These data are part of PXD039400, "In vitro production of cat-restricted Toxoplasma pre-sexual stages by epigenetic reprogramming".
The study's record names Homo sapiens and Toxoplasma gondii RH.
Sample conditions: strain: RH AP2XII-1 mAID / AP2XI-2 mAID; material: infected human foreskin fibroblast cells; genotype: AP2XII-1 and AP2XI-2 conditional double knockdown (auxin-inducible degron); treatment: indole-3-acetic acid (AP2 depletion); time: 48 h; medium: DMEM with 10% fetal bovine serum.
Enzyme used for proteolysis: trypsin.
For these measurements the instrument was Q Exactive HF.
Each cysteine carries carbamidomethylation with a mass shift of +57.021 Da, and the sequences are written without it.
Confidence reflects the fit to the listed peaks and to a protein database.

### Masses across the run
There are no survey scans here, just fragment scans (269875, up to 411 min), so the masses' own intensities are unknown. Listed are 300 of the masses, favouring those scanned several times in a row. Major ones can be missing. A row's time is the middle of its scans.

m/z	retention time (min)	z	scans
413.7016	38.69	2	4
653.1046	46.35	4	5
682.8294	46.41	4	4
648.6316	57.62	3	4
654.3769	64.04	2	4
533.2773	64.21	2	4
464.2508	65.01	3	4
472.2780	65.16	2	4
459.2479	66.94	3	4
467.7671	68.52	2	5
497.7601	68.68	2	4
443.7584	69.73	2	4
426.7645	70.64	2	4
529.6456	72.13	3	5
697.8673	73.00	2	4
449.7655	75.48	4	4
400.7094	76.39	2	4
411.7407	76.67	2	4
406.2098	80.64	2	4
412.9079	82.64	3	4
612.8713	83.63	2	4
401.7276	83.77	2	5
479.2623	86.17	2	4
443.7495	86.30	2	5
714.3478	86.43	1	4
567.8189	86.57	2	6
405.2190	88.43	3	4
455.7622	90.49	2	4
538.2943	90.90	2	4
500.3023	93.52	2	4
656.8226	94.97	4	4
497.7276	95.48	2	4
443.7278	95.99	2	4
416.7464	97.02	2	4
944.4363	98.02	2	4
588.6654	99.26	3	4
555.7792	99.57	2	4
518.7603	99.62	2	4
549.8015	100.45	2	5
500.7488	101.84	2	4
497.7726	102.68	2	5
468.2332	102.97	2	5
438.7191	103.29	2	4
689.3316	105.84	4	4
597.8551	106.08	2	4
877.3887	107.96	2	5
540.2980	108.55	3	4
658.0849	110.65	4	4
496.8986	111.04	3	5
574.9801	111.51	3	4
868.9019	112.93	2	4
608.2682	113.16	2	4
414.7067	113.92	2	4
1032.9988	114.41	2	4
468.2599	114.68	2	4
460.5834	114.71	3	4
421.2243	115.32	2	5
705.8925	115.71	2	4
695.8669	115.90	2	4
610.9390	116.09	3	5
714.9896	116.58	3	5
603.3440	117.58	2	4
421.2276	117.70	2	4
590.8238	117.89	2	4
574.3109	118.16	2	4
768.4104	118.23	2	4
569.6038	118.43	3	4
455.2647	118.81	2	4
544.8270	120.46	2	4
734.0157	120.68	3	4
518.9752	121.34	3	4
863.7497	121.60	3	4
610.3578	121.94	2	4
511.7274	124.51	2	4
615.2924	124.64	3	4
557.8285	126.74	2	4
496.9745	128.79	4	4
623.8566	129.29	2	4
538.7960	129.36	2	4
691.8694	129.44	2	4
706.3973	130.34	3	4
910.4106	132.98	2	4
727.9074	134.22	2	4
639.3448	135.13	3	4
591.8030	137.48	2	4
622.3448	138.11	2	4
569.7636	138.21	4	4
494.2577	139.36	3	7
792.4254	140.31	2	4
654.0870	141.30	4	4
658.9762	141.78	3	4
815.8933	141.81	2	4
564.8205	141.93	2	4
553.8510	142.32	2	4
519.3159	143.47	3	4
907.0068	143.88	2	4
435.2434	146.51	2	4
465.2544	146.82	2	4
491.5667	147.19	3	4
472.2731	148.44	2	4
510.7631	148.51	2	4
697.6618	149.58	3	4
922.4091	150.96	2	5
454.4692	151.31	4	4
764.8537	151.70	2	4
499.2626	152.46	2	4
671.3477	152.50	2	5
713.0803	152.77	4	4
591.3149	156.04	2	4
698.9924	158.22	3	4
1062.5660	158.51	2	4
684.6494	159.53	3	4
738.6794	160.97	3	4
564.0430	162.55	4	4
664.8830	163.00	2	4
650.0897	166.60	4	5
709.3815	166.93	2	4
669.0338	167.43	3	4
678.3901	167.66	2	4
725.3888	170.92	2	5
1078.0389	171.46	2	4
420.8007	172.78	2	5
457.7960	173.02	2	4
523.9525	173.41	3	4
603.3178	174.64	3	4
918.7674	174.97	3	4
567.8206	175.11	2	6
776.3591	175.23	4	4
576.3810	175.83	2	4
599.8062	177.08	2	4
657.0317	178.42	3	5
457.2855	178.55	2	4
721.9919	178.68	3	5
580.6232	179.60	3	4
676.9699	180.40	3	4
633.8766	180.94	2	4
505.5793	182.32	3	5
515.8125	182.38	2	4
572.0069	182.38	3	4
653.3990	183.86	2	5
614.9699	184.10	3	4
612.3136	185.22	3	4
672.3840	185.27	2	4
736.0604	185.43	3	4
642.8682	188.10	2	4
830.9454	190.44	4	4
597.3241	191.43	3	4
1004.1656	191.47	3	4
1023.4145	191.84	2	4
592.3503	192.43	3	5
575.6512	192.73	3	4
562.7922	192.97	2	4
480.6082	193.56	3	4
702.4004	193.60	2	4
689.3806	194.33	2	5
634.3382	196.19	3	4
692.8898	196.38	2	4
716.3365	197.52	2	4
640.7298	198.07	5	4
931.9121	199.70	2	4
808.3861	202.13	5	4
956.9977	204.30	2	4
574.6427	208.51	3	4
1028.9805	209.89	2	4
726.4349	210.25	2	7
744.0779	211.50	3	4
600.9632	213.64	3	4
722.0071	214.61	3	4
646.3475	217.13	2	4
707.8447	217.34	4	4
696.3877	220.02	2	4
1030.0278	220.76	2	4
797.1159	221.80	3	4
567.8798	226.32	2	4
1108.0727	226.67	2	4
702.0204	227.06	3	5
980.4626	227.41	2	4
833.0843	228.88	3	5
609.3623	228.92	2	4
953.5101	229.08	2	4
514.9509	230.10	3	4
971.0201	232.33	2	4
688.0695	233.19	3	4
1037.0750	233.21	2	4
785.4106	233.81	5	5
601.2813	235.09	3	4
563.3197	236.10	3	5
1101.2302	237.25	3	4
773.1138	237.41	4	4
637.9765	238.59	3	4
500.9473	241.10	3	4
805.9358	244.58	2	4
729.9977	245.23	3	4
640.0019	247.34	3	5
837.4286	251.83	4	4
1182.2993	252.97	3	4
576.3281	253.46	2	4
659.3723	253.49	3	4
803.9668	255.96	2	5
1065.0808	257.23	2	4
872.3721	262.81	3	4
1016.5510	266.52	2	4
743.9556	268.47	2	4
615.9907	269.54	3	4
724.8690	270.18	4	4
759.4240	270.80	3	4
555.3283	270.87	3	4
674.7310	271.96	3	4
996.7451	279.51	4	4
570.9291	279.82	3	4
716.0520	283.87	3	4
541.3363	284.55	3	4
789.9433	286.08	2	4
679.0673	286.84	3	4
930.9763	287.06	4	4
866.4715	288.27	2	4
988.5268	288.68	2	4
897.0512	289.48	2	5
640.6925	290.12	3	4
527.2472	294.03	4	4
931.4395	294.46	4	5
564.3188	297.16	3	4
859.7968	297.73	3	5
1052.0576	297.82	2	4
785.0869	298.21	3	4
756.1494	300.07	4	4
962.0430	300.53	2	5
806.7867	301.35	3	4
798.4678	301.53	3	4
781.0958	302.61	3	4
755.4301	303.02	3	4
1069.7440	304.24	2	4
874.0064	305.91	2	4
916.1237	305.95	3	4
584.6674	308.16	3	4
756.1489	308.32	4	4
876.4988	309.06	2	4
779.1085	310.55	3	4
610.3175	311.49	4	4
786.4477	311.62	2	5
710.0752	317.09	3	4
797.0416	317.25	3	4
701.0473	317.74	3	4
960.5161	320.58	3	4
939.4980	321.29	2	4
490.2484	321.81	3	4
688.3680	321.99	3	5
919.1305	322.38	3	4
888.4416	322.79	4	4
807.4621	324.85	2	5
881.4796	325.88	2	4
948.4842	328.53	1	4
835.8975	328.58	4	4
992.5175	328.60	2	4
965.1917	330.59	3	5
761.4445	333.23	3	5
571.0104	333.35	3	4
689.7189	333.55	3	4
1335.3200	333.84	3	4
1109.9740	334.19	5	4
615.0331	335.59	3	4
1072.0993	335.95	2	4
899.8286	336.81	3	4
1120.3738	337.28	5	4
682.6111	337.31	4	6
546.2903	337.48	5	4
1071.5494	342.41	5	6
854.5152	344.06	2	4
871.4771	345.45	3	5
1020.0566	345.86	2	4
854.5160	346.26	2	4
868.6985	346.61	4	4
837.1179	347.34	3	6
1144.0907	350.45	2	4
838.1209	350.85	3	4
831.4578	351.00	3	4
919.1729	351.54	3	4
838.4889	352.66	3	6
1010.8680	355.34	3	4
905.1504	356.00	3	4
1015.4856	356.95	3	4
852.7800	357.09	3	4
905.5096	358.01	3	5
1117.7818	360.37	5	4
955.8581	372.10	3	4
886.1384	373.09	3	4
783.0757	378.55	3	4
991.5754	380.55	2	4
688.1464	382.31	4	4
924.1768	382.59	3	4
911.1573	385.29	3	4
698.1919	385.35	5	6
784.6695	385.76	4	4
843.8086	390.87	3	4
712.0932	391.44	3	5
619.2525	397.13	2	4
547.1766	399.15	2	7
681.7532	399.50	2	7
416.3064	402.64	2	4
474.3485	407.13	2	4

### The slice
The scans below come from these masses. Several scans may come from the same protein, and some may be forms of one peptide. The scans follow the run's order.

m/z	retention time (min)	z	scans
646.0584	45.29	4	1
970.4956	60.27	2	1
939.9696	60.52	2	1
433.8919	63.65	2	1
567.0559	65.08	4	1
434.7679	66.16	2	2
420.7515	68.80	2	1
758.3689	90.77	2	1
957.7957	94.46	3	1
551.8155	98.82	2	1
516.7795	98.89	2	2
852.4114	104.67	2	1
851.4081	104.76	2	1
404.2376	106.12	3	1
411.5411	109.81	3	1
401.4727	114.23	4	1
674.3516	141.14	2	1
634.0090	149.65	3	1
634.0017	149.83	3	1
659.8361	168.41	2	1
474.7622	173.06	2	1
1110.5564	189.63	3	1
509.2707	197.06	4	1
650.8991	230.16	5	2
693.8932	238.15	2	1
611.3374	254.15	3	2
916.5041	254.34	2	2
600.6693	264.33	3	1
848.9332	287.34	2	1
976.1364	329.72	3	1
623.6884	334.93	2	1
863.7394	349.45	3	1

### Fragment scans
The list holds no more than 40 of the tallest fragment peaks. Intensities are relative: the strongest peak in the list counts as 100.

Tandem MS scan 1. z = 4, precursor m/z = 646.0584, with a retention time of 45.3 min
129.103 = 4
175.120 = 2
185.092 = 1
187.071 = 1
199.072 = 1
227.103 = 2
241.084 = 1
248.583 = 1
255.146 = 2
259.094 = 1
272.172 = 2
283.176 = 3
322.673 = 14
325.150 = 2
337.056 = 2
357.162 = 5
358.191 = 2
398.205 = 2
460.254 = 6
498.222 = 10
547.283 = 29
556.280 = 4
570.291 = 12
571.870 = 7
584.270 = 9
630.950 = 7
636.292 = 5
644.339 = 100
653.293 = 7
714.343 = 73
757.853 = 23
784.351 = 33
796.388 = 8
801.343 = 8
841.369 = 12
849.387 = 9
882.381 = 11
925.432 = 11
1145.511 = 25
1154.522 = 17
Assignments:
| m/z | ion |
|---|---|
| 175.120 | y1 |
| 185.092 | int. SP |
| 187.071 | b2 |
| 227.103 | int. PE |
| 241.084 | int. EE-H2O |
| 255.146 | y2-NH3 |
| 259.094 | int. EE |
| 272.172 | y2 |
| 283.176 | int. PGK |
| 322.673 | y6 2+ |
| 358.191 | y7 2+ |
| 398.205 | int. PGKD |
| 460.254 | y4 |
| 498.222 | int. PEEAA |
| 547.283 | y5 |
| 570.291 | b6 |
| 584.270 | int. PGKDGE |
| 644.339 | y6 |
| 714.343 | y14 2+ |
| 757.853 | y15 2+ |
| 796.388 | b8 |
| 925.432 | b9 |
| 1145.511 | y11 |
| 1154.522 | b12 |
Call: ADKPASPEEAASPGKDGEEAPSSTPR
Probability: 99%
Lower-ranked matches: nothing close
Protein: guanylate cyclase (TGRH88_003990, A0A7J6KCZ4, Toxoplasma gondii)

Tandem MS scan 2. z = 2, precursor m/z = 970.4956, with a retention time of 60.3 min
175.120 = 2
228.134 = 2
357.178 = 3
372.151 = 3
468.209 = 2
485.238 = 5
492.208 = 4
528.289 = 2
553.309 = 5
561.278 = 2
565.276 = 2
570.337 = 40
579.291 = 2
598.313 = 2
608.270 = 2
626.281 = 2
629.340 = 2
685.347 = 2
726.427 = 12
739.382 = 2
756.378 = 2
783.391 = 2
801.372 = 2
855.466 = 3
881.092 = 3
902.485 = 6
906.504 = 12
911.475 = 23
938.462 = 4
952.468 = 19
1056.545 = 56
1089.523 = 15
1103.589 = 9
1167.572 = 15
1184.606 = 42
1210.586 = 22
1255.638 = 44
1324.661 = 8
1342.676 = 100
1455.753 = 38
Assignments:
| m/z | ion |
|---|---|
| 175.120 | y1 |
| 228.134 | b2 |
| 357.178 | b3 |
| 372.151 | int. NEQ |
| 468.209 | b4-NH3 |
| 485.238 | b4 |
| 553.309 | y5-NH3 |
| 570.337 | y5 |
| 598.313 | b5 |
| 685.347 | b6 |
| 726.427 | y7 |
| 756.378 | b7 |
| 855.466 | y8 |
| 1056.545 | y11 |
| 1167.572 | y12-NH3 |
| 1184.606 | y12 |
| 1255.638 | y13 |
| 1324.661 | y14-H2O |
| 1342.676 | y14 |
| 1455.753 | y15 |
Call: LNEQLSAQSGGEGVPQVAR
Probability: 99%
Lower-ranked matches: nothing close
Protein: PUB domain-containing protein (TGRH88_022000, A0A7J6KG39, Toxoplasma gondii)

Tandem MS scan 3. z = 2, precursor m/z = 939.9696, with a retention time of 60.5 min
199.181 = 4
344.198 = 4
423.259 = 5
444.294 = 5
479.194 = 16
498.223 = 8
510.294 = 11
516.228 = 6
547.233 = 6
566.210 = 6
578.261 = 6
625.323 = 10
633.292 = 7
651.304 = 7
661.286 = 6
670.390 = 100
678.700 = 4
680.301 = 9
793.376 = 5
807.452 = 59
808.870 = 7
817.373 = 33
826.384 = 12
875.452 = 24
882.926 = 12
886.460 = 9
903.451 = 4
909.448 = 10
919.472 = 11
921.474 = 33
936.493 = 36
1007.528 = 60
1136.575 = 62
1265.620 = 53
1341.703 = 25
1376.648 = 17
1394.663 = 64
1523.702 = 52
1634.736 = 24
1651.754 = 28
Assignments:
| m/z | ion |
|---|---|
| 199.181 | a2 |
| 444.294 | y4 |
| 670.390 | y6 |
| 807.452 | y7 |
| 817.373 | y14-H2O 2+ |
| 826.384 | y14 2+ |
| 882.926 | y15 2+ |
| 919.472 | y8-NH3 |
| 936.493 | y8 |
| 1007.528 | y9 |
| 1136.575 | y10 |
| 1265.620 | y11 |
| 1376.648 | y12-H2O |
| 1394.663 | y12 |
| 1523.702 | y13 |
| 1634.736 | y14-NH3 |
| 1651.754 | y14 |
Call: LIQEEEEAEHPELVGR isolated at M+1
Probability: 99%
Lower-ranked matches: nothing close
Protein: protein-serine/threonine phosphatase (BN1205_017620, B9PHR8, Toxoplasma gondii)

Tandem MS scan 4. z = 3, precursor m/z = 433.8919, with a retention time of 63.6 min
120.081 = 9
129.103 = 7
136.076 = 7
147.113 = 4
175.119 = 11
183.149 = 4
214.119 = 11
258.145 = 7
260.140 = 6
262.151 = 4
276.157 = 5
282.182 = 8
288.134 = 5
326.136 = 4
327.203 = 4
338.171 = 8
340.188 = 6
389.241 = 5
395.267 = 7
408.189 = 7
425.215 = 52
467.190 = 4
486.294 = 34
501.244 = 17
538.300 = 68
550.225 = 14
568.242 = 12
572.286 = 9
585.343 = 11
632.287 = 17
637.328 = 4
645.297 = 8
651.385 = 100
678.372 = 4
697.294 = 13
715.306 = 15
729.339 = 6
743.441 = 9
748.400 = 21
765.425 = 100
Assignments:
| m/z | ion |
|---|---|
| 120.081 | imm. F |
| 129.103 | y1-H2O |
| 147.113 | y1 |
| 258.145 | y2-H2O |
| 276.157 | y2 |
| 389.241 | y3 |
| 467.190 | b4 |
| 486.294 | y4 |
| 550.225 | b5-H2O |
| 568.242 | b5 |
| 697.294 | b6-H2O |
| 715.306 | b6 |
Call: AHEETFVPLEK
Probability: 99%
Lower-ranked matches: nothing close
Protein: protein-serine/threonine phosphatase (BN1205_017620, B9PHR8, Toxoplasma gondii)
Apparently also in the isolation window: YHSLAPMYYR (3+), giving y1 175.119, b4 501.244, b5 572.286, y4 632.287, y5 729.339

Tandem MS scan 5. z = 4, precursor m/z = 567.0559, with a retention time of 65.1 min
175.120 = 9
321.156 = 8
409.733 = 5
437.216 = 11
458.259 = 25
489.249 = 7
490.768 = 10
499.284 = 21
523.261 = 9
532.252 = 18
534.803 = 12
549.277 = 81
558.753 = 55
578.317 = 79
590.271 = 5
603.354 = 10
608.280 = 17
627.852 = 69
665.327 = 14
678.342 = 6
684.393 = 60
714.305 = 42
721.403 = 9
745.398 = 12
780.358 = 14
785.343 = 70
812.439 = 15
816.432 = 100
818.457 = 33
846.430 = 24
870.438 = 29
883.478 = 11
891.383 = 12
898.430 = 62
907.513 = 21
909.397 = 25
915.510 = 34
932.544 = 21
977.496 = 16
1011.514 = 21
Assignments:
| m/z | ion |
|---|---|
| 175.120 | y1 |
| 490.768 | y9-NH3 2+ |
| 499.284 | y9 2+ |
| 534.803 | y10 2+ |
| 578.317 | y11 2+ |
| 627.852 | y12 2+ |
| 684.393 | y13 2+ |
| 714.305 | b6 |
| 785.343 | b7 |
| 812.439 | y7-NH3 |
| 870.438 | a8 |
| 883.478 | y8-NH3 |
| 898.430 | b8 |
| 1011.514 | b9 |
Call: RPTDEDAILVSAPATSRPNVR
Probability: 90%
Lower-ranked matches: nothing close
Protein: protein-serine/threonine phosphatase (BN1205_017620, B9PHR8, Toxoplasma gondii)

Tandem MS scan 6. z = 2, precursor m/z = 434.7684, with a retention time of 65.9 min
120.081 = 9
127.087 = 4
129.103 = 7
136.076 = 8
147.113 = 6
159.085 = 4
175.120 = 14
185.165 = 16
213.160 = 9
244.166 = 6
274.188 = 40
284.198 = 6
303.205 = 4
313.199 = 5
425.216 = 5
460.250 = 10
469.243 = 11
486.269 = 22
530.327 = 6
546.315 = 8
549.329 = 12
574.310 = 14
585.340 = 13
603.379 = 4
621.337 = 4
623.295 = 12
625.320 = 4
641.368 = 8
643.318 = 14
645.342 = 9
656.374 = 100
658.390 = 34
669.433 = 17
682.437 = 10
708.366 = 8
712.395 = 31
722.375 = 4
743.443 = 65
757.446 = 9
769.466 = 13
Assignments:
| m/z | ion |
|---|---|
| 175.120 | y1 |
| 185.165 | a2 |
| 213.160 | b2 |
| 274.188 | y2 |
| 284.198 | b3 |
| 469.243 | y4-NH3 |
| 486.269 | y4 |
| 585.340 | y5 |
| 656.374 | y6 |
| 769.466 | y7 |
Call: VIAVPDVR
Probability: 99%
Lower-ranked matches: nothing close
Protein: protein-serine/threonine phosphatase (BN1205_017620, B9PHR8, Toxoplasma gondii)

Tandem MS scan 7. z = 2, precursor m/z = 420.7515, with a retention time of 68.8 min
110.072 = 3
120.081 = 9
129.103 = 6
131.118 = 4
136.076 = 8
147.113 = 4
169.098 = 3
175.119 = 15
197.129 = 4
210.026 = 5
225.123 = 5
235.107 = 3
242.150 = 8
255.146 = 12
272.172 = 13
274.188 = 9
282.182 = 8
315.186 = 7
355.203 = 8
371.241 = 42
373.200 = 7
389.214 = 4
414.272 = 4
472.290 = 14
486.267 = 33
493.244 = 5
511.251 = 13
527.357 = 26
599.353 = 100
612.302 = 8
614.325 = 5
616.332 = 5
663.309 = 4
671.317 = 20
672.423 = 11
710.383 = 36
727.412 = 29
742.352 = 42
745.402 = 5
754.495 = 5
Assignments:
| m/z | ion |
|---|---|
| 175.119 | y1 |
| 197.129 | int. VP |
| 225.123 | b2-NH3 |
| 242.150 | b2 |
| 255.146 | y2-NH3 |
| 272.172 | y2 |
| 355.203 | y6-H2O 2+ |
| 371.241 | y3 |
| 486.267 | y4 |
| 599.353 | y5 |
| 710.383 | y6-NH3 |
| 727.412 | y6 |
Call: LQIDVPR
Probability: 99%
Lower-ranked matches: nothing close
Protein: PUB domain-containing protein (TGRH88_022000, A0A7J6KG39, Toxoplasma gondii)

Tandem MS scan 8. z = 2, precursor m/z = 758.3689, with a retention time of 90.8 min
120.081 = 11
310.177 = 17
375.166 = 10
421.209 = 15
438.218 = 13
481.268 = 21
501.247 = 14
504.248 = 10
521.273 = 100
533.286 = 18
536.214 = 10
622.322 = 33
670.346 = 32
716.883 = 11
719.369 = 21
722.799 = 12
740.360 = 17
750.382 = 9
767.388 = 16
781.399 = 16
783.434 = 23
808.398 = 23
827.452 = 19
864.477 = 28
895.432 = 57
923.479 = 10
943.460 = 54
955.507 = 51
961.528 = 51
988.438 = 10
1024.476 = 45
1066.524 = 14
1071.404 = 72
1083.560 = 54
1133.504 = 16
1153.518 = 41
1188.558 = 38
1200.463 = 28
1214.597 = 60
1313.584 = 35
Assignments:
| m/z | ion |
|---|---|
| 501.247 | y3 |
| 827.452 | y6 |
| 955.507 | y7 |
| 1066.524 | y8-NH3 |
| 1083.560 | y8 |
| 1214.597 | y9 |
Call: DSVMQQNLVYYR
Probability: 90%
Lower-ranked matches: nothing close
Protein: Endoplasmic reticulum protein SC65 (P3H4, Q92791, Homo sapiens)

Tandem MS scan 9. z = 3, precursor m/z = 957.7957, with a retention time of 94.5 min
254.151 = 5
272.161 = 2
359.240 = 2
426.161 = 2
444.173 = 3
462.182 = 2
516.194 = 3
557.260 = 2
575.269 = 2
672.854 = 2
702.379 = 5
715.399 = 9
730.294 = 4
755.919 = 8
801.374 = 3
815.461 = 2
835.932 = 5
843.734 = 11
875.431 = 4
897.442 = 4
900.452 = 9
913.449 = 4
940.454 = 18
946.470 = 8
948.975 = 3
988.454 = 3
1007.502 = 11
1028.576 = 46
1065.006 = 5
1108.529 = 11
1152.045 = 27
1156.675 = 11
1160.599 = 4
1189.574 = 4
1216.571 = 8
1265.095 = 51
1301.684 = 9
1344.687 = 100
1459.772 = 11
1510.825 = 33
Assignments:
| m/z | ion |
|---|---|
| 254.151 | b3-H2O |
| 272.161 | b3 |
| 359.240 | y3 |
| 516.194 | int. PESSD |
| 755.919 | y15 2+ |
| 835.932 | y16 2+ |
| 900.452 | y17 2+ |
| 1007.502 | y19 2+ |
| 1028.576 | y10 |
| 1065.006 | y20 2+ |
| 1108.529 | y21 2+ |
| 1152.045 | y22 2+ |
| 1156.675 | y11 |
| 1216.571 | y23 2+ |
| 1265.095 | y24 2+ |
| 1510.825 | y15 |
Call: ASLAPESSDVDECPAGEKPTLTAADIAR
Probability: 90%
Lower-ranked matches: nothing close
Protein: PUB domain-containing protein (TGRH88_022000, A0A7J6KG39, Toxoplasma gondii)

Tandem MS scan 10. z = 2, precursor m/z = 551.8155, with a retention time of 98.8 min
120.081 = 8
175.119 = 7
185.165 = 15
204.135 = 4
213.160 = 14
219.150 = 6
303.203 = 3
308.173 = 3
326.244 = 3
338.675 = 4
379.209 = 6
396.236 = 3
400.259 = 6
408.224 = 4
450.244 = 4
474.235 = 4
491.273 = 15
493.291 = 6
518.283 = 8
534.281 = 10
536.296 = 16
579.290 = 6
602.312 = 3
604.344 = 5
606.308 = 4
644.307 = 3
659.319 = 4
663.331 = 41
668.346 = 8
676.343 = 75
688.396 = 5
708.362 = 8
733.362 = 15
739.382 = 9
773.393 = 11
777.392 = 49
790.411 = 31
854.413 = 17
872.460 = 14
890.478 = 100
Assignments:
| m/z | ion |
|---|---|
| 120.081 | imm. F |
| 175.119 | y1 |
| 185.165 | a2 |
| 213.160 | b2 |
| 326.244 | b3 |
| 338.675 | y5 2+ |
| 450.244 | y3 |
| 579.290 | y4 |
| 659.319 | y5-NH3 |
| 676.343 | y5 |
| 777.392 | y6 |
| 872.460 | y7-H2O |
| 890.478 | y7 |
Call: VLLTPEQFR
Probability: 99%
Lower-ranked matches: nothing close
Protein: Peptide-methionine (R)-S-oxide reductase (BN1205_099150, A0A125YGC0, Toxoplasma gondii)
Apparently also in the isolation window: VFDAIM[+15.9949]NFK (2+), giving y3 408.224, y5 668.346, y6 739.382, y7 854.413

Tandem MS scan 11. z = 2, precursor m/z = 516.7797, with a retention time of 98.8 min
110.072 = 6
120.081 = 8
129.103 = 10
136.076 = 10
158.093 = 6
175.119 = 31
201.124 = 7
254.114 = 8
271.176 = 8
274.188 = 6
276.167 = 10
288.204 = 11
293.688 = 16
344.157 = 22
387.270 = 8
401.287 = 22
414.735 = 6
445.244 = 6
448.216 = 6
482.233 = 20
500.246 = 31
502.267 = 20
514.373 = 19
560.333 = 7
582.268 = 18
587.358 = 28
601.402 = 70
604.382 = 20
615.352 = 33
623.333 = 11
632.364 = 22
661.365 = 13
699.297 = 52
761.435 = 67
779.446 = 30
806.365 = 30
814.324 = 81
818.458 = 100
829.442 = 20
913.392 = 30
Assignments:
| m/z | ion |
|---|---|
| 158.093 | y1-NH3 |
| 175.119 | y1 |
| 254.114 | b3-H2O |
| 271.176 | y2-NH3 |
| 288.204 | y2 |
| 401.287 | y3 |
| 514.373 | y4 |
| 601.402 | y5 |
| 761.435 | y6 |
| 818.458 | y7 |
Call: [+42.0106]-ATGCSLLIR
Probability: 99%
Lower-ranked matches: nothing close
Protein: RNA binding motif-containing protein (BN1205_017920, B9PHX5, Toxoplasma gondii)

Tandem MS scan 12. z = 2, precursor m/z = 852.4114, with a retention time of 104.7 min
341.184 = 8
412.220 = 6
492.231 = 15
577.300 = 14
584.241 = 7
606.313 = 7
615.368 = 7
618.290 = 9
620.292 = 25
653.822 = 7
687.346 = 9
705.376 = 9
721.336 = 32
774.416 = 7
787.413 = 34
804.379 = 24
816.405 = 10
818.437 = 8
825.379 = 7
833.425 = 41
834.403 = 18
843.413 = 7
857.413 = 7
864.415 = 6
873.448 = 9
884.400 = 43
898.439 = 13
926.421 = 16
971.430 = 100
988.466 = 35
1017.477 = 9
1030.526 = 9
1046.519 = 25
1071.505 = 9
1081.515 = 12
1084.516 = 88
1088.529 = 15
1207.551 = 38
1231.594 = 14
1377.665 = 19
Assignments:
| m/z | ion |
|---|---|
| 492.231 | y4 |
| 618.290 | b5 |
| 620.292 | y6 |
| 721.336 | y7 |
| 884.400 | y8 |
| 971.430 | y9 |
| 1084.516 | y10 |
| 1231.594 | y11 |
Call: INENFLSYTGASEEK isolated at M+2
Probability: 99%
Lower-ranked matches: nothing close
Protein: guanylate cyclase (TGRH88_003990, A0A7J6KCZ4, Toxoplasma gondii)

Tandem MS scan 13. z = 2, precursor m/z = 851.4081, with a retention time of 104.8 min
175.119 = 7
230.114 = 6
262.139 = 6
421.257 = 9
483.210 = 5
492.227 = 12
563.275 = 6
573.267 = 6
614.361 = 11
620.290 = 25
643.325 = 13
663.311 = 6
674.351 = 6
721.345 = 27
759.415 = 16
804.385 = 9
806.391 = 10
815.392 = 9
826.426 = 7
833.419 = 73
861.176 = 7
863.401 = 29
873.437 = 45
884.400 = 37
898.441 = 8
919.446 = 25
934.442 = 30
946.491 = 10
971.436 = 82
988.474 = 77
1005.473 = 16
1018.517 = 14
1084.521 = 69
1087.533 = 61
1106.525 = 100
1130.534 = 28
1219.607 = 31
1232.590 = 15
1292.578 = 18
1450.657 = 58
Assignments:
| m/z | ion |
|---|---|
| 492.227 | y4 |
| 563.275 | y5 |
| 620.290 | y6 |
| 721.345 | y7 |
| 884.400 | y8 |
| 971.436 | y9 |
| 1084.521 | y10 |
Call: INENFLSYTGASEEK
Probability: 99%
Lower-ranked matches: nothing close
Protein: guanylate cyclase (TGRH88_003990, A0A7J6KCZ4, Toxoplasma gondii)
Apparently also in the isolation window: TQESCGEGLHGTGETAAGYSFFSR (3+), giving y1 175.119, b2 230.114, y5 643.325, y6 806.391, y8 934.442, y10 1106.525, y14 1450.657

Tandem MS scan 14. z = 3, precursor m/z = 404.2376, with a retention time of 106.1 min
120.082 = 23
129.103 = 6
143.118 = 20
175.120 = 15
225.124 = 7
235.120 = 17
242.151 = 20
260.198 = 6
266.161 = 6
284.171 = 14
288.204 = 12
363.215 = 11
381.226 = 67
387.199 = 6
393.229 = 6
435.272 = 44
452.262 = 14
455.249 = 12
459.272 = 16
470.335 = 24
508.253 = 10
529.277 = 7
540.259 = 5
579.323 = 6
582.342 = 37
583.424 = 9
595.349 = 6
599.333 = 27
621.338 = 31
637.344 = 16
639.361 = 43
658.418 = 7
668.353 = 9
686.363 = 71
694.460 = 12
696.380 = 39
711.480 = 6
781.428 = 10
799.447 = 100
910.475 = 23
Assignments:
| m/z | ion |
|---|---|
| 120.082 | imm. F |
| 129.103 | y1-H2O |
| 143.118 | a2 |
| 235.120 | int. PH |
| 242.151 | int. LQ |
| 266.161 | y2-H2O |
| 284.171 | y2 |
| 363.215 | y3-H2O |
| 381.226 | y3 |
| 452.262 | y4 |
| 455.249 | y8-H2O 2+ |
| 595.349 | b6-NH3 |
| 599.333 | y5 |
| 668.353 | y6-H2O |
| 686.363 | y6 |
| 799.447 | y7 |
| 910.475 | y8-NH3 |
Call: AVLQLSFAPHK
Probability: 99%
Lower-ranked matches: nothing close
Protein: PUB domain-containing protein (TGRH88_022000, A0A7J6KG39, Toxoplasma gondii)

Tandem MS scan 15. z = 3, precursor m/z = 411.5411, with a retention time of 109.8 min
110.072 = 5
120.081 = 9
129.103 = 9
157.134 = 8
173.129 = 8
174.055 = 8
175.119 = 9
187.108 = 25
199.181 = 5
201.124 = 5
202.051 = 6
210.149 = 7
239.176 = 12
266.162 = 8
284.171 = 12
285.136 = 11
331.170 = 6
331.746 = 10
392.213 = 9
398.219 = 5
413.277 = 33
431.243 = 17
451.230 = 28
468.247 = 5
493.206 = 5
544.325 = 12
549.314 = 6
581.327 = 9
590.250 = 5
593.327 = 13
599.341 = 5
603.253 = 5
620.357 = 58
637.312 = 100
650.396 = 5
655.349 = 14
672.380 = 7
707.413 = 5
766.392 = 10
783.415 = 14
Assignments:
| m/z | ion |
|---|---|
| 120.081 | imm. F |
| 175.119 | y1 |
| 590.250 | b5 |
Call: TFPEDNTRPR
Probability: 30%
Lower-ranked matches: something else - 70%
Protein: Family UPF0546 protein (BN1205_034060, B9QG97, Toxoplasma gondii), if the peptide is right

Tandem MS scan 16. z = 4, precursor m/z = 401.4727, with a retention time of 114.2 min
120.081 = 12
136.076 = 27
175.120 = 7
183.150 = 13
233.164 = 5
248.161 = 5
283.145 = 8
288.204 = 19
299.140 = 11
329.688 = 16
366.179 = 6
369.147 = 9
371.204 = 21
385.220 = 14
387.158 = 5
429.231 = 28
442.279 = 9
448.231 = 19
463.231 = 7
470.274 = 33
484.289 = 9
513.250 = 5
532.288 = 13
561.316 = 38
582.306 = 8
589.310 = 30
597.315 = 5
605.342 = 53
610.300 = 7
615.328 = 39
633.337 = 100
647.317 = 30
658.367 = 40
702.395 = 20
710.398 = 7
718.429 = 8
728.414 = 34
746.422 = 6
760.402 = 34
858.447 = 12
Assignments:
| m/z | ion |
|---|---|
| 120.081 | imm. F |
| 136.076 | imm. Y |
| 248.161 | y2 |
| 366.179 | int. LDH |
| 371.204 | b3 |
| 429.231 | y7 2+ |
| 442.279 | a4 |
| 463.231 | int. PLDH |
| 470.274 | b4 |
| 513.250 | int. LDHF |
| 532.288 | y4 |
| 605.342 | a5 |
| 610.300 | int. PLDHF |
| 615.328 | b5-H2O |
| 633.337 | b5 |
| 647.317 | y5 |
| 718.429 | a6 |
| 728.414 | b6-H2O |
| 746.422 | b6 |
| 760.402 | y6 |
Call: VRDVYLPLDHFTK
Probability: 98%
Lower-ranked matches: nothing close
Protein: RNA binding motif-containing protein (BN1205_017920, B9PHX5, Toxoplasma gondii)

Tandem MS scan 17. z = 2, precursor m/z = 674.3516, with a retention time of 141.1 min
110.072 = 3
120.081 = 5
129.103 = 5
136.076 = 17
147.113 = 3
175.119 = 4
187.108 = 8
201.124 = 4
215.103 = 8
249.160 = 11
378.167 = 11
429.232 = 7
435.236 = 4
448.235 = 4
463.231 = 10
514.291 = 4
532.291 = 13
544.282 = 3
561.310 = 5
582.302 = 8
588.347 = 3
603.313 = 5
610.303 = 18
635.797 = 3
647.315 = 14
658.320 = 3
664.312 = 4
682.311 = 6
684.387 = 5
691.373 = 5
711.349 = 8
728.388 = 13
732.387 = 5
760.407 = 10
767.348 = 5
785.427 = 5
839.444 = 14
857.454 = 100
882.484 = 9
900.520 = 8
Compared with scan 16, the neutral mass is about 255.17 Da lighter. Shared peaks include scan 16's y4, y5, y6 and y7 2+. Shifted by that mass: scan 16's b4 to 215.103 (b2 here), b5 to 378.167 (b3 here).
Assignments:
| m/z | ion |
|---|---|
| 110.072 | imm. H |
| 120.081 | imm. F |
| 129.103 | y1-H2O |
| 136.076 | imm. Y |
| 147.113 | y1 |
| 187.108 | a2 |
| 215.103 | b2 |
| 378.167 | b3 |
| 429.232 | y7 2+ |
| 463.231 | int. PLDH |
| 532.291 | y4 |
| 610.303 | int. PLDHF |
| 647.315 | y5 |
| 711.349 | int. PLDHFT |
| 760.407 | y6 |
| 839.444 | y7-H2O |
| 857.454 | y7 |
Call: DVYLPLDHFTK
Probability: 99%
Lower-ranked matches: nothing close
Protein: RNA binding motif-containing protein (BN1205_017920, B9PHX5, Toxoplasma gondii)

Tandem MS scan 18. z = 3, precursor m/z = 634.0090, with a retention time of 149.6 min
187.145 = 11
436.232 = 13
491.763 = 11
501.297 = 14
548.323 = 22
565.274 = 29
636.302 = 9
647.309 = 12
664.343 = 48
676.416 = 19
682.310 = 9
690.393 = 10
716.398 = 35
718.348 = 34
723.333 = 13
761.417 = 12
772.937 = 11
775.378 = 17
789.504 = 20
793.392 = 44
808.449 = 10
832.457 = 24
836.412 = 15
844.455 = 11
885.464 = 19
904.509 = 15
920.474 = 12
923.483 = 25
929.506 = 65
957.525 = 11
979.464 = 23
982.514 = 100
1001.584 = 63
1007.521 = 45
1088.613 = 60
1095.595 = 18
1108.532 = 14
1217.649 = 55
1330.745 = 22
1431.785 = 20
Assignments:
| m/z | ion |
|---|---|
| 187.145 | a2 |
| 491.763 | y8 2+ |
| 885.464 | y7 |
| 982.514 | y8 |
| 1095.595 | y9 |
Call: TLYQEGLLPNCTLHLK
Probability: 60%
Lower-ranked matches: something else - 40%
Protein: PUB domain-containing protein (TGRH88_022000, A0A7J6KG39, Toxoplasma gondii), if the peptide is right
Apparently also in the isolation window: STPAITLESPDIKYPLR (3+), giving y4 548.323, y5 676.416, y8 1001.584, y9 1088.613, y10 1217.649, y11 1330.745, y12 1431.785

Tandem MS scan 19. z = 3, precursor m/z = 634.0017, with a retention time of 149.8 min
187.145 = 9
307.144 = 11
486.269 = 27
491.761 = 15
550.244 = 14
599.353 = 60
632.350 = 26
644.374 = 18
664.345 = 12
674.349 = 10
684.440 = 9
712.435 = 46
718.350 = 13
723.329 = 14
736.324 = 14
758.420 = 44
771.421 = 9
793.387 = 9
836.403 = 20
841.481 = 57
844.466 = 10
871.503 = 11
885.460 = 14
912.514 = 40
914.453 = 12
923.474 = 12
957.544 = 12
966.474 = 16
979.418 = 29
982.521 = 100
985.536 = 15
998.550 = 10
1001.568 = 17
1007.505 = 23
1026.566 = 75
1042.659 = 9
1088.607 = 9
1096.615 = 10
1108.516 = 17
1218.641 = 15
Assignments:
| m/z | ion |
|---|---|
| 187.145 | a2 |
| 491.761 | y8 2+ |
| 771.421 | y6 |
| 885.460 | y7 |
| 982.521 | y8 |
Call: TLYQEGLLPNCTLHLK
Probability: 60%
Lower-ranked matches: something else - 40%
Protein: PUB domain-containing protein (TGRH88_022000, A0A7J6KG39, Toxoplasma gondii), if the peptide is right

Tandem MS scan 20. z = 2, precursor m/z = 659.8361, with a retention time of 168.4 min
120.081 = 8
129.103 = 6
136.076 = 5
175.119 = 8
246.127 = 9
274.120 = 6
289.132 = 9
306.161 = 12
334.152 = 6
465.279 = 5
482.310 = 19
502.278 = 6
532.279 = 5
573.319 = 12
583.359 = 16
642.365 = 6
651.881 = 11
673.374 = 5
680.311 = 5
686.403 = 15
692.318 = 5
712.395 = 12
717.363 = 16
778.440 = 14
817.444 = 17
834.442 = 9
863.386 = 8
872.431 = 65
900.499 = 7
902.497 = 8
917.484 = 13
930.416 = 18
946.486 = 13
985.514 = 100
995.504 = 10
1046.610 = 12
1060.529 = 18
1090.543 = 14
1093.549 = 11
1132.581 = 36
Assignments:
| m/z | ion |
|---|---|
| 120.081 | imm. F |
| 175.119 | y1 |
| 246.127 | int. LC-CO |
| 274.120 | int. LC |
| 306.161 | a2 |
| 334.152 | b2 |
| 465.279 | y4-NH3 |
| 482.310 | y4 |
| 583.359 | y5 |
| 712.395 | y6 |
| 872.431 | y7 |
| 985.514 | y8 |
| 1132.581 | y9 |
Call: WFLCETPPLR
Probability: 99%
Lower-ranked matches: nothing close
Protein: PUB domain-containing protein (TGRH88_022000, A0A7J6KG39, Toxoplasma gondii)

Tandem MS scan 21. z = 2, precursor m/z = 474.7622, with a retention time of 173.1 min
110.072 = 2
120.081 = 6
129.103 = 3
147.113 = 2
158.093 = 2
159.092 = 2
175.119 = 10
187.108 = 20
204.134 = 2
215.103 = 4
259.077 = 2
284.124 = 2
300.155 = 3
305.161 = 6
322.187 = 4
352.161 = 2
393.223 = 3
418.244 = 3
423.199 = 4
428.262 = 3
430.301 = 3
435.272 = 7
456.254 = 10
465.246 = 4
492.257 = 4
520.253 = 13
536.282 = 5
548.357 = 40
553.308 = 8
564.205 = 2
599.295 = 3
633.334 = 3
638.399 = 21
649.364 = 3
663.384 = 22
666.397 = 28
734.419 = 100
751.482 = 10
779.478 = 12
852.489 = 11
Assignments:
| m/z | ion |
|---|---|
| 120.081 | imm. F |
| 158.093 | y1-NH3 |
| 175.119 | y1 |
| 187.108 | a2 |
| 215.103 | b2 |
| 300.155 | int. ADL |
| 305.161 | y2-NH3 |
| 322.187 | y2 |
| 418.244 | y3-NH3 |
| 435.272 | y3 |
| 548.357 | y4 |
| 663.384 | y5 |
| 734.419 | y6 |
Call: DVADLLFR
Probability: 99%
Lower-ranked matches: nothing close
Protein: guanylate cyclase (TGRH88_003990, A0A7J6KCZ4, Toxoplasma gondii)

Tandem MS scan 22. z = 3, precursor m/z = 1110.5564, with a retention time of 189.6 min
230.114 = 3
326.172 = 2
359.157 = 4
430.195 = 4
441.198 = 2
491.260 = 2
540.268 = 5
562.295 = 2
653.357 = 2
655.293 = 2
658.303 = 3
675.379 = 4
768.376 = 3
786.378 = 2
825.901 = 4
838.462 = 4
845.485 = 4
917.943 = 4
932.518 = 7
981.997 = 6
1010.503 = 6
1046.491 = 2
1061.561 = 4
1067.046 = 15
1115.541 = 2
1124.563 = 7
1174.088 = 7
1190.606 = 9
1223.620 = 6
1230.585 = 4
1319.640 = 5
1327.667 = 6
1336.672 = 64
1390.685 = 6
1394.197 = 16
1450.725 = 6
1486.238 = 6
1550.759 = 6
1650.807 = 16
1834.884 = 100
Assignments:
| m/z | ion |
|---|---|
| 230.114 | b2 |
| 326.172 | int. LDP |
| 359.157 | b3 |
| 430.195 | b4 |
| 441.198 | int. DPEV |
| 491.260 | y5 |
| 540.268 | int. PEVVD |
| 562.295 | y6 |
| 658.303 | b6 |
| 675.379 | y7 |
| 768.376 | y15-H2O 2+ |
| 825.901 | y16 2+ |
| 845.485 | y9 |
| 917.943 | y18 2+ |
| 932.518 | y10 |
| 981.997 | y19 2+ |
| 1010.503 | y20 2+ |
| 1061.561 | y11 |
| 1067.046 | y21 2+ |
| 1115.541 | y22-H2O 2+ |
| 1124.563 | y22 2+ |
| 1174.088 | y23 2+ |
| 1190.606 | y12 |
| 1223.620 | y24 2+ |
| 1319.640 | y13 |
| 1327.667 | y26-H2O 2+ |
| 1336.672 | y26 2+ |
| 1390.685 | y14 |
| 1394.197 | y27 2+ |
| 1450.725 | y28 2+ |
| 1486.238 | y29 2+ |
| 1550.759 | y30 2+ |
| 1650.807 | y16 |
| 1834.884 | y18 |
Call: TQEALDPEVVDLGKPSPYAEEESGILAASASR
Probability: 99%
Lower-ranked matches: nothing close
Protein: protein-serine/threonine phosphatase (BN1205_017620, B9PHR8, Toxoplasma gondii)

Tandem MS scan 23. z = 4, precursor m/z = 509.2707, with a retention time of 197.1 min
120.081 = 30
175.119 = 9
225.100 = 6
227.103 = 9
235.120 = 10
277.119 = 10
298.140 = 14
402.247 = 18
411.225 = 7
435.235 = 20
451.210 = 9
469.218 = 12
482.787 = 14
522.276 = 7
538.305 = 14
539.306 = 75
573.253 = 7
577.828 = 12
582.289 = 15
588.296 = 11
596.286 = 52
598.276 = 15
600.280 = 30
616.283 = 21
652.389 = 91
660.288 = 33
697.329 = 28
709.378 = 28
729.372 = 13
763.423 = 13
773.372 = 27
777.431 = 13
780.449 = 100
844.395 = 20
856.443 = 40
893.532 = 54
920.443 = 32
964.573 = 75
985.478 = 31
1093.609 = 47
Assignments:
| m/z | ion |
|---|---|
| 120.081 | imm. F |
| 175.119 | y1 |
| 225.100 | int. HS |
| 227.103 | int. PE |
| 235.120 | int. PH |
| 298.140 | int. PEA |
| 402.247 | y3 |
| 411.225 | int. PEAL |
| 451.210 | b4-H2O |
| 469.218 | b4 |
| 482.787 | y8 2+ |
| 522.276 | y4-NH3 |
| 538.305 | y9-H2O 2+ |
| 539.306 | y4 |
| 588.296 | a5 |
| 598.276 | b5-H2O |
| 616.283 | b5 |
| 652.389 | y5 |
| 697.329 | int. PHSFLD |
| 729.372 | b6 |
| 763.423 | y6-NH3 |
| 780.449 | y6 |
| 844.395 | b7 |
| 893.532 | y7 |
| 964.573 | y8 |
| 1093.609 | y9 |
Call: FPHSFLDPEALQLHNLR
Probability: 99%
Lower-ranked matches: nothing close
Protein: PUB domain-containing protein (TGRH88_022000, A0A7J6KG39, Toxoplasma gondii)

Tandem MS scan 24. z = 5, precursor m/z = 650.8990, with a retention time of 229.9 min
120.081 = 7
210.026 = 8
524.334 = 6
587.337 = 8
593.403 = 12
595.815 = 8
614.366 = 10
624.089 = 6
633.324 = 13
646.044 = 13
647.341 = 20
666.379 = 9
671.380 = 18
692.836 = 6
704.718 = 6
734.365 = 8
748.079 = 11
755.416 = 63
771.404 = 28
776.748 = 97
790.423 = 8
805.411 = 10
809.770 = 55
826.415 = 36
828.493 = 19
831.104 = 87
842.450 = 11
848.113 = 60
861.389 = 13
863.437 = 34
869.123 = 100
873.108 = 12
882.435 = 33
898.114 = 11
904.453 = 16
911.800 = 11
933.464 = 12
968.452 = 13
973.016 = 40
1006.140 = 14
Assignments: none made
Call: unknown

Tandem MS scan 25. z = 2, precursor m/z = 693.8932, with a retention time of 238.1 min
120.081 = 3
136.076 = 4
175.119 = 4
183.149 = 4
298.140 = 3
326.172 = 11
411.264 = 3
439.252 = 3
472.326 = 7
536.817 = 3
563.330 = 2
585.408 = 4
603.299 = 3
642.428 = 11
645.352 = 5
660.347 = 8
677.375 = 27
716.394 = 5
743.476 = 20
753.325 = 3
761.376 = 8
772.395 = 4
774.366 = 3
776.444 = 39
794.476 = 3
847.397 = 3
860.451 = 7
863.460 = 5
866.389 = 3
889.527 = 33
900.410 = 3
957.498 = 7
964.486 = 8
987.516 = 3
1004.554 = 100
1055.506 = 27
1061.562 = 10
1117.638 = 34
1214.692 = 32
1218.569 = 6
Assignments:
| m/z | ion |
|---|---|
| 120.081 | imm. F |
| 175.119 | y1 |
| 326.172 | int. PLD |
| 439.252 | int. PLDI |
| 563.330 | y4 |
| 660.347 | y5-NH3 |
| 677.375 | y5 |
| 776.444 | y6 |
| 889.527 | y7 |
| 1004.554 | y8 |
| 1117.638 | y9 |
| 1214.692 | y10 |
Call: ATPLDIVNFIQR
Probability: 99%
Lower-ranked matches: nothing close
Protein: guanylate cyclase (TGRH88_003990, A0A7J6KCZ4, Toxoplasma gondii)

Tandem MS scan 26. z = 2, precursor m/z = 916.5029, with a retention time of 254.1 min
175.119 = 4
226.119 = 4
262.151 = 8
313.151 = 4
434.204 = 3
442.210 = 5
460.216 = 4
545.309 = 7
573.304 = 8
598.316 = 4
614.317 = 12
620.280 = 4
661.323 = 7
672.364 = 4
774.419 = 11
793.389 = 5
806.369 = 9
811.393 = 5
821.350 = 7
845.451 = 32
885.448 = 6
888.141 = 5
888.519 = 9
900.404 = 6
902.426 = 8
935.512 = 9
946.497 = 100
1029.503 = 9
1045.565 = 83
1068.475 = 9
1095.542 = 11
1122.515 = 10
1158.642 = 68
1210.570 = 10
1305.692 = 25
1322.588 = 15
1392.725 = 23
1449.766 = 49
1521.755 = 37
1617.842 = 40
Assignments:
| m/z | ion |
|---|---|
| 175.119 | y1 |
| 226.119 | int. PAG |
| 262.151 | y2 |
| 313.151 | int. PAGS |
| 434.204 | y4 |
| 460.216 | int. PAGSF |
| 573.304 | int. PAGSFL |
| 661.323 | y6 |
| 774.419 | y7 |
| 845.451 | y8 |
| 946.497 | y9 |
| 1045.565 | y10 |
| 1158.642 | y11 |
| 1305.692 | y12 |
| 1392.725 | y13 |
| 1449.766 | y14 |
| 1617.842 | y16 |
Call: TIPAGSFLVTAINIGDSR
Probability: 99%
Lower-ranked matches: nothing close
Protein: protein-serine/threonine phosphatase (BN1205_017620, B9PHR8, Toxoplasma gondii)

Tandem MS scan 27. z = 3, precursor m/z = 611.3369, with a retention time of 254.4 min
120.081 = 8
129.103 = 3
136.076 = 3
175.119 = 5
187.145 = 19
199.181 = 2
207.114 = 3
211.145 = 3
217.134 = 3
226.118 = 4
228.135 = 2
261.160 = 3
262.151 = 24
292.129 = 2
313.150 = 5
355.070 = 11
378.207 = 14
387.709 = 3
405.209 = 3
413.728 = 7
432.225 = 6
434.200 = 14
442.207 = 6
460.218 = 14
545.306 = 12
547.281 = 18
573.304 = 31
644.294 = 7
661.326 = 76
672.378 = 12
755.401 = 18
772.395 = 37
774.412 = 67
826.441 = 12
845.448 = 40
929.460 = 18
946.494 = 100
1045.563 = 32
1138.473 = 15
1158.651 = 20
The same neutral mass as scan 26, at another charge and at about the same time. Recurring here: that scan's y2, y4, y6, y7, y8, y9, y10 and y11.
Assignments:
| m/z | ion |
|---|---|
| 120.081 | imm. F |
| 175.119 | y1 |
| 187.145 | a2 |
| 211.145 | int. IP |
| 226.118 | int. PAG |
| 228.135 | int. IN |
| 261.160 | int. FL |
| 262.151 | y2 |
| 292.129 | int. GSF |
| 313.150 | int. PAGS |
| 387.709 | y7 2+ |
| 434.200 | y4 |
| 460.218 | int. PAGSF |
| 547.281 | y5 |
| 573.304 | int. PAGSFL |
| 644.294 | y6-NH3 |
| 661.326 | y6 |
| 774.412 | y7 |
| 845.448 | y8 |
| 929.460 | y9-NH3 |
| 946.494 | y9 |
| 1045.563 | y10 |
| 1158.651 | y11 |
Call: TIPAGSFLVTAINIGDSR
Probability: 99%
Lower-ranked matches: nothing close
Protein: protein-serine/threonine phosphatase (BN1205_017620, B9PHR8, Toxoplasma gondii)

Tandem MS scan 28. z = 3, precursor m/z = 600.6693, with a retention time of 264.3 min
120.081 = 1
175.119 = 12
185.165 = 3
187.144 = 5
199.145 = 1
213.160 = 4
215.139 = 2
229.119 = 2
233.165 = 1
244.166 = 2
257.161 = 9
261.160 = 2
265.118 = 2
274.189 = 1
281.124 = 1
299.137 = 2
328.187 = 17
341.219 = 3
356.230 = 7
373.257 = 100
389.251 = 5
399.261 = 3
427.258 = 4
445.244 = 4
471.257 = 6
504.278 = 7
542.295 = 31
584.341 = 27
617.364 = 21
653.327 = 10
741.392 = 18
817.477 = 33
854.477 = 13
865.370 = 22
Assignments:
| m/z | ion |
|---|---|
| 120.081 | imm. F |
| 187.144 | a2 |
| 215.139 | b2 |
| 244.166 | y2 |
| 281.124 | int. PSN-H2O |
| 299.137 | int. PSN |
| 328.187 | int. VID |
| 341.219 | int. GVLA |
| 445.244 | y4 |
| 542.295 | y5 |
| 653.327 | y6-NH3 |
| 741.392 | y7 |
| 854.477 | y8 |
Call: TLFTVIDGVLAQPSNPK
Probability: 90%
Lower-ranked matches: nothing close
Protein: PUB domain-containing protein (TGRH88_022000, A0A7J6KG39, Toxoplasma gondii)

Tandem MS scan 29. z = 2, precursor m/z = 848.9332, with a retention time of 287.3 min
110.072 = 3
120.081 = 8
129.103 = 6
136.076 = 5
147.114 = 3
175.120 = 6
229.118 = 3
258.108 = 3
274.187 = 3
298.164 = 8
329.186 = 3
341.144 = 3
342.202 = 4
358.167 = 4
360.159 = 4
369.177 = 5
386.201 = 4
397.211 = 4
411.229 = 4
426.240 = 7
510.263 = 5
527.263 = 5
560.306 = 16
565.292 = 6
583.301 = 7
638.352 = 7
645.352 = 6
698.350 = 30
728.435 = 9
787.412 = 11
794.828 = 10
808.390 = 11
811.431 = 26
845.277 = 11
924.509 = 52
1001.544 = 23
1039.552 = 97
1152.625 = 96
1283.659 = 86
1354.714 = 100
Assignments:
| m/z | ion |
|---|---|
| 120.081 | imm. F |
| 175.120 | y1 |
| 229.118 | int. LD |
| 342.202 | int. LDL |
| 360.159 | int. MLD |
| 510.263 | y4 |
| 698.350 | y6 |
| 811.431 | y7 |
| 924.509 | y8 |
| 1039.552 | y9 |
| 1152.625 | y10 |
| 1283.659 | y11 |
| 1354.714 | y12 |
Call: GADVAMLDLLSTSFTR
Probability: 99%
Lower-ranked matches: nothing close
Protein: guanylate cyclase (TGRH88_003990, A0A7J6KCZ4, Toxoplasma gondii)

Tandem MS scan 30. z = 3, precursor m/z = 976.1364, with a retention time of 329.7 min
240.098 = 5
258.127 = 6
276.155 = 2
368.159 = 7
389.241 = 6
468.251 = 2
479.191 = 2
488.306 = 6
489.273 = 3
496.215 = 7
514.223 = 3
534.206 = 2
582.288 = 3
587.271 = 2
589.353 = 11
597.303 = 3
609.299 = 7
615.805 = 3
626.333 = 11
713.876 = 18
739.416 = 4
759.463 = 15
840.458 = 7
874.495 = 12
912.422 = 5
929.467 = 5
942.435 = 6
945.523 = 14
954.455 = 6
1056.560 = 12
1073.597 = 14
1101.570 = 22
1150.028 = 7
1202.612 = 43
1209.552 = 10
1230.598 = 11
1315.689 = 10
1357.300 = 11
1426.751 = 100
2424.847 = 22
Assignments:
| m/z | ion |
|---|---|
| 276.155 | y2 |
| 389.241 | y3 |
| 468.251 | int. QEIP |
| 713.876 | y12 2+ |
| 929.467 | y17 2+ |
| 1056.560 | y9 |
| 1426.751 | y12 |
Call: KEEPEPETEAVSSSQEIPTM[+15.9949]PQPIEK
Probability: 60%
Lower-ranked matches: something else - 40%
Protein: Zinc finger MYND domain-containing protein 11 (ZMYND11, Q15326, Homo sapiens), if the peptide is right

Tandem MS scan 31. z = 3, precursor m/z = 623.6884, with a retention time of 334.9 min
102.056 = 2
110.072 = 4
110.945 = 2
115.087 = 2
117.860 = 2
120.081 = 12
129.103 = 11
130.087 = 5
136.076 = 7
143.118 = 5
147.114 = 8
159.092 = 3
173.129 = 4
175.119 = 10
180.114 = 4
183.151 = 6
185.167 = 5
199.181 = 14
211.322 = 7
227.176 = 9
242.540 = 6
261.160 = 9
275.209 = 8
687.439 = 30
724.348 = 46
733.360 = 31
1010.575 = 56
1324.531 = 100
Assignments: none made
Call: unidentified

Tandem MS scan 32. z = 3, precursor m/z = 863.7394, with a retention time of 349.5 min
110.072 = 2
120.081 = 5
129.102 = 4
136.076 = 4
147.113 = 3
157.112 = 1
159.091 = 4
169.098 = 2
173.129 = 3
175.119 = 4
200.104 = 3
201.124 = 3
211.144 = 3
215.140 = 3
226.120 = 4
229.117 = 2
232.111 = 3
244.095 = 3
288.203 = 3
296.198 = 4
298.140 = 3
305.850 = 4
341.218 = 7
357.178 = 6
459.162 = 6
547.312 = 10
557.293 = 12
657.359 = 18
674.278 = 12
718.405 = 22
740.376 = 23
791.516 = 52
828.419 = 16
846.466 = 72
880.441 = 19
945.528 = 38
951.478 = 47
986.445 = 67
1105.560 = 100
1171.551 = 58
Assignments:
| m/z | ion |
|---|---|
| 120.081 | imm. F |
| 136.076 | imm. Y |
| 159.091 | imm. W |
| 175.119 | y1 |
| 740.376 | y6 |
| 986.445 | y8 |
| 1171.551 | b11 |
Call: MRDPASGLLDDFWVMDTAYVMR
Probability: 60%
Lower-ranked matches: something else - 40%
Protein: PUB domain-containing protein (TGRH88_022000, A0A7J6KG39, Toxoplasma gondii), if the peptide is right

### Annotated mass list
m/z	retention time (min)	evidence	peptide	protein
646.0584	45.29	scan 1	ADKPASPEEAASPGKDGEEAPSSTPR	guanylate cyclase (A0A7J6KCZ4)
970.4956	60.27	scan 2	LNEQLSAQSGGEGVPQVAR	PUB domain-containing protein (A0A7J6KG39)
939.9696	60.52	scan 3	LIQEEEEAEHPELVGR isolated at M+1	protein-serine/threonine phosphatase (B9PHR8)
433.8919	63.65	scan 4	AHEETFVPLEK	protein-serine/threonine phosphatase (B9PHR8)
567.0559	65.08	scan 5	RPTDEDAILVSAPATSRPNVR	protein-serine/threonine phosphatase (B9PHR8)
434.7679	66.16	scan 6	VIAVPDVR	protein-serine/threonine phosphatase (B9PHR8)
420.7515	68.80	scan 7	LQIDVPR	PUB domain-containing protein (A0A7J6KG39)
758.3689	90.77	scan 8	DSVMQQNLVYYR	P3H4
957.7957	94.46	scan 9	ASLAPESSDVDECPAGEKPTLTAADIAR	PUB domain-containing protein (A0A7J6KG39)
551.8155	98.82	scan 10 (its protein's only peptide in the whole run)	VLLTPEQFR	Peptide-methionine (R)-S-oxide reductase (A0A125YGC0) (rests on one peptide)
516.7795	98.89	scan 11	[+42.0106]-ATGCSLLIR	RNA binding motif-containing protein (B9PHX5)
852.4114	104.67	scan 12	INENFLSYTGASEEK isolated at M+2	guanylate cyclase (A0A7J6KCZ4)
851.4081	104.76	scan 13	INENFLSYTGASEEK	guanylate cyclase (A0A7J6KCZ4)
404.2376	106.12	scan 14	AVLQLSFAPHK	PUB domain-containing protein (A0A7J6KG39)
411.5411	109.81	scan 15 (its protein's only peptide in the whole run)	TFPEDNTRPR (only a guess)	Family UPF0546 protein (B9QG97), if the peptide is right (rests on one peptide)
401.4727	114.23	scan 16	VRDVYLPLDHFTK	RNA binding motif-containing protein (B9PHX5)
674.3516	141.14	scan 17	DVYLPLDHFTK	RNA binding motif-containing protein (B9PHX5)
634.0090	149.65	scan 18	TLYQEGLLPNCTLHLK (uncertain)	PUB domain-containing protein (A0A7J6KG39), if the peptide is right
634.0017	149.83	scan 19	TLYQEGLLPNCTLHLK (uncertain)	PUB domain-containing protein (A0A7J6KG39), if the peptide is right
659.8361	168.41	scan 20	WFLCETPPLR	PUB domain-containing protein (A0A7J6KG39)
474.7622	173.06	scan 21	DVADLLFR	guanylate cyclase (A0A7J6KCZ4)
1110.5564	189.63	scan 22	TQEALDPEVVDLGKPSPYAEEESGILAASASR	protein-serine/threonine phosphatase (B9PHR8)
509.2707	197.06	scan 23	FPHSFLDPEALQLHNLR	PUB domain-containing protein (A0A7J6KG39)
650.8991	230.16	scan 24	no label	-
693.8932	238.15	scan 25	ATPLDIVNFIQR	guanylate cyclase (A0A7J6KCZ4)
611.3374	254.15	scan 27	TIPAGSFLVTAINIGDSR	protein-serine/threonine phosphatase (B9PHR8)
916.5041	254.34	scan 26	TIPAGSFLVTAINIGDSR	protein-serine/threonine phosphatase (B9PHR8)
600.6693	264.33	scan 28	TLFTVIDGVLAQPSNPK	PUB domain-containing protein (A0A7J6KG39)
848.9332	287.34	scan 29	GADVAMLDLLSTSFTR	guanylate cyclase (A0A7J6KCZ4)
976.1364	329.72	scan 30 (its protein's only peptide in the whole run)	KEEPEPETEAVSSSQEIPTM[+15.9949]PQPIEK (uncertain)	ZMYND11, if the peptide is right (rests on one peptide)
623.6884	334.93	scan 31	no label	-
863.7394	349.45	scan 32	MRDPASGLLDDFWVMDTAYVMR (uncertain)	PUB domain-containing protein (A0A7J6KG39), if the peptide is right

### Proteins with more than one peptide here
- Scans 1, 12, 13, 21, 25 and 29: 5 peptides of guanylate cyclase (TGRH88_003990, A0A7J6KCZ4, Toxoplasma gondii). These scans cover residues 322-333, 1468-1493, 1601-1608, 1738-1753 and 2591-2605 of its 4367 residues.
- Scans 2, 7, 9, 14, 20, 23 and 28: 7 peptides of PUB domain-containing protein (TGRH88_022000, A0A7J6KG39, Toxoplasma gondii). These scans cover residues 142-148, 157-173, 329-356, 397-407, 440-449, 479-495 and 535-553 of its 591 residues. Scans 18, 19 and 32 may belong here too.
- Scans 3, 4, 5, 6, 22, 26 and 27: 6 peptides of protein-serine/threonine phosphatase (BN1205_017620, B9PHR8, Toxoplasma gondii). These scans cover residues 69-100, 186-206, 292-318, 329-346 and 417-424 of its 538 residues.
- Scans 11, 16 and 17: 3 peptides of RNA binding motif-containing protein (BN1205_017920, B9PHX5, Toxoplasma gondii). These scans cover residues 2-10 and 31-43 of its 208 residues.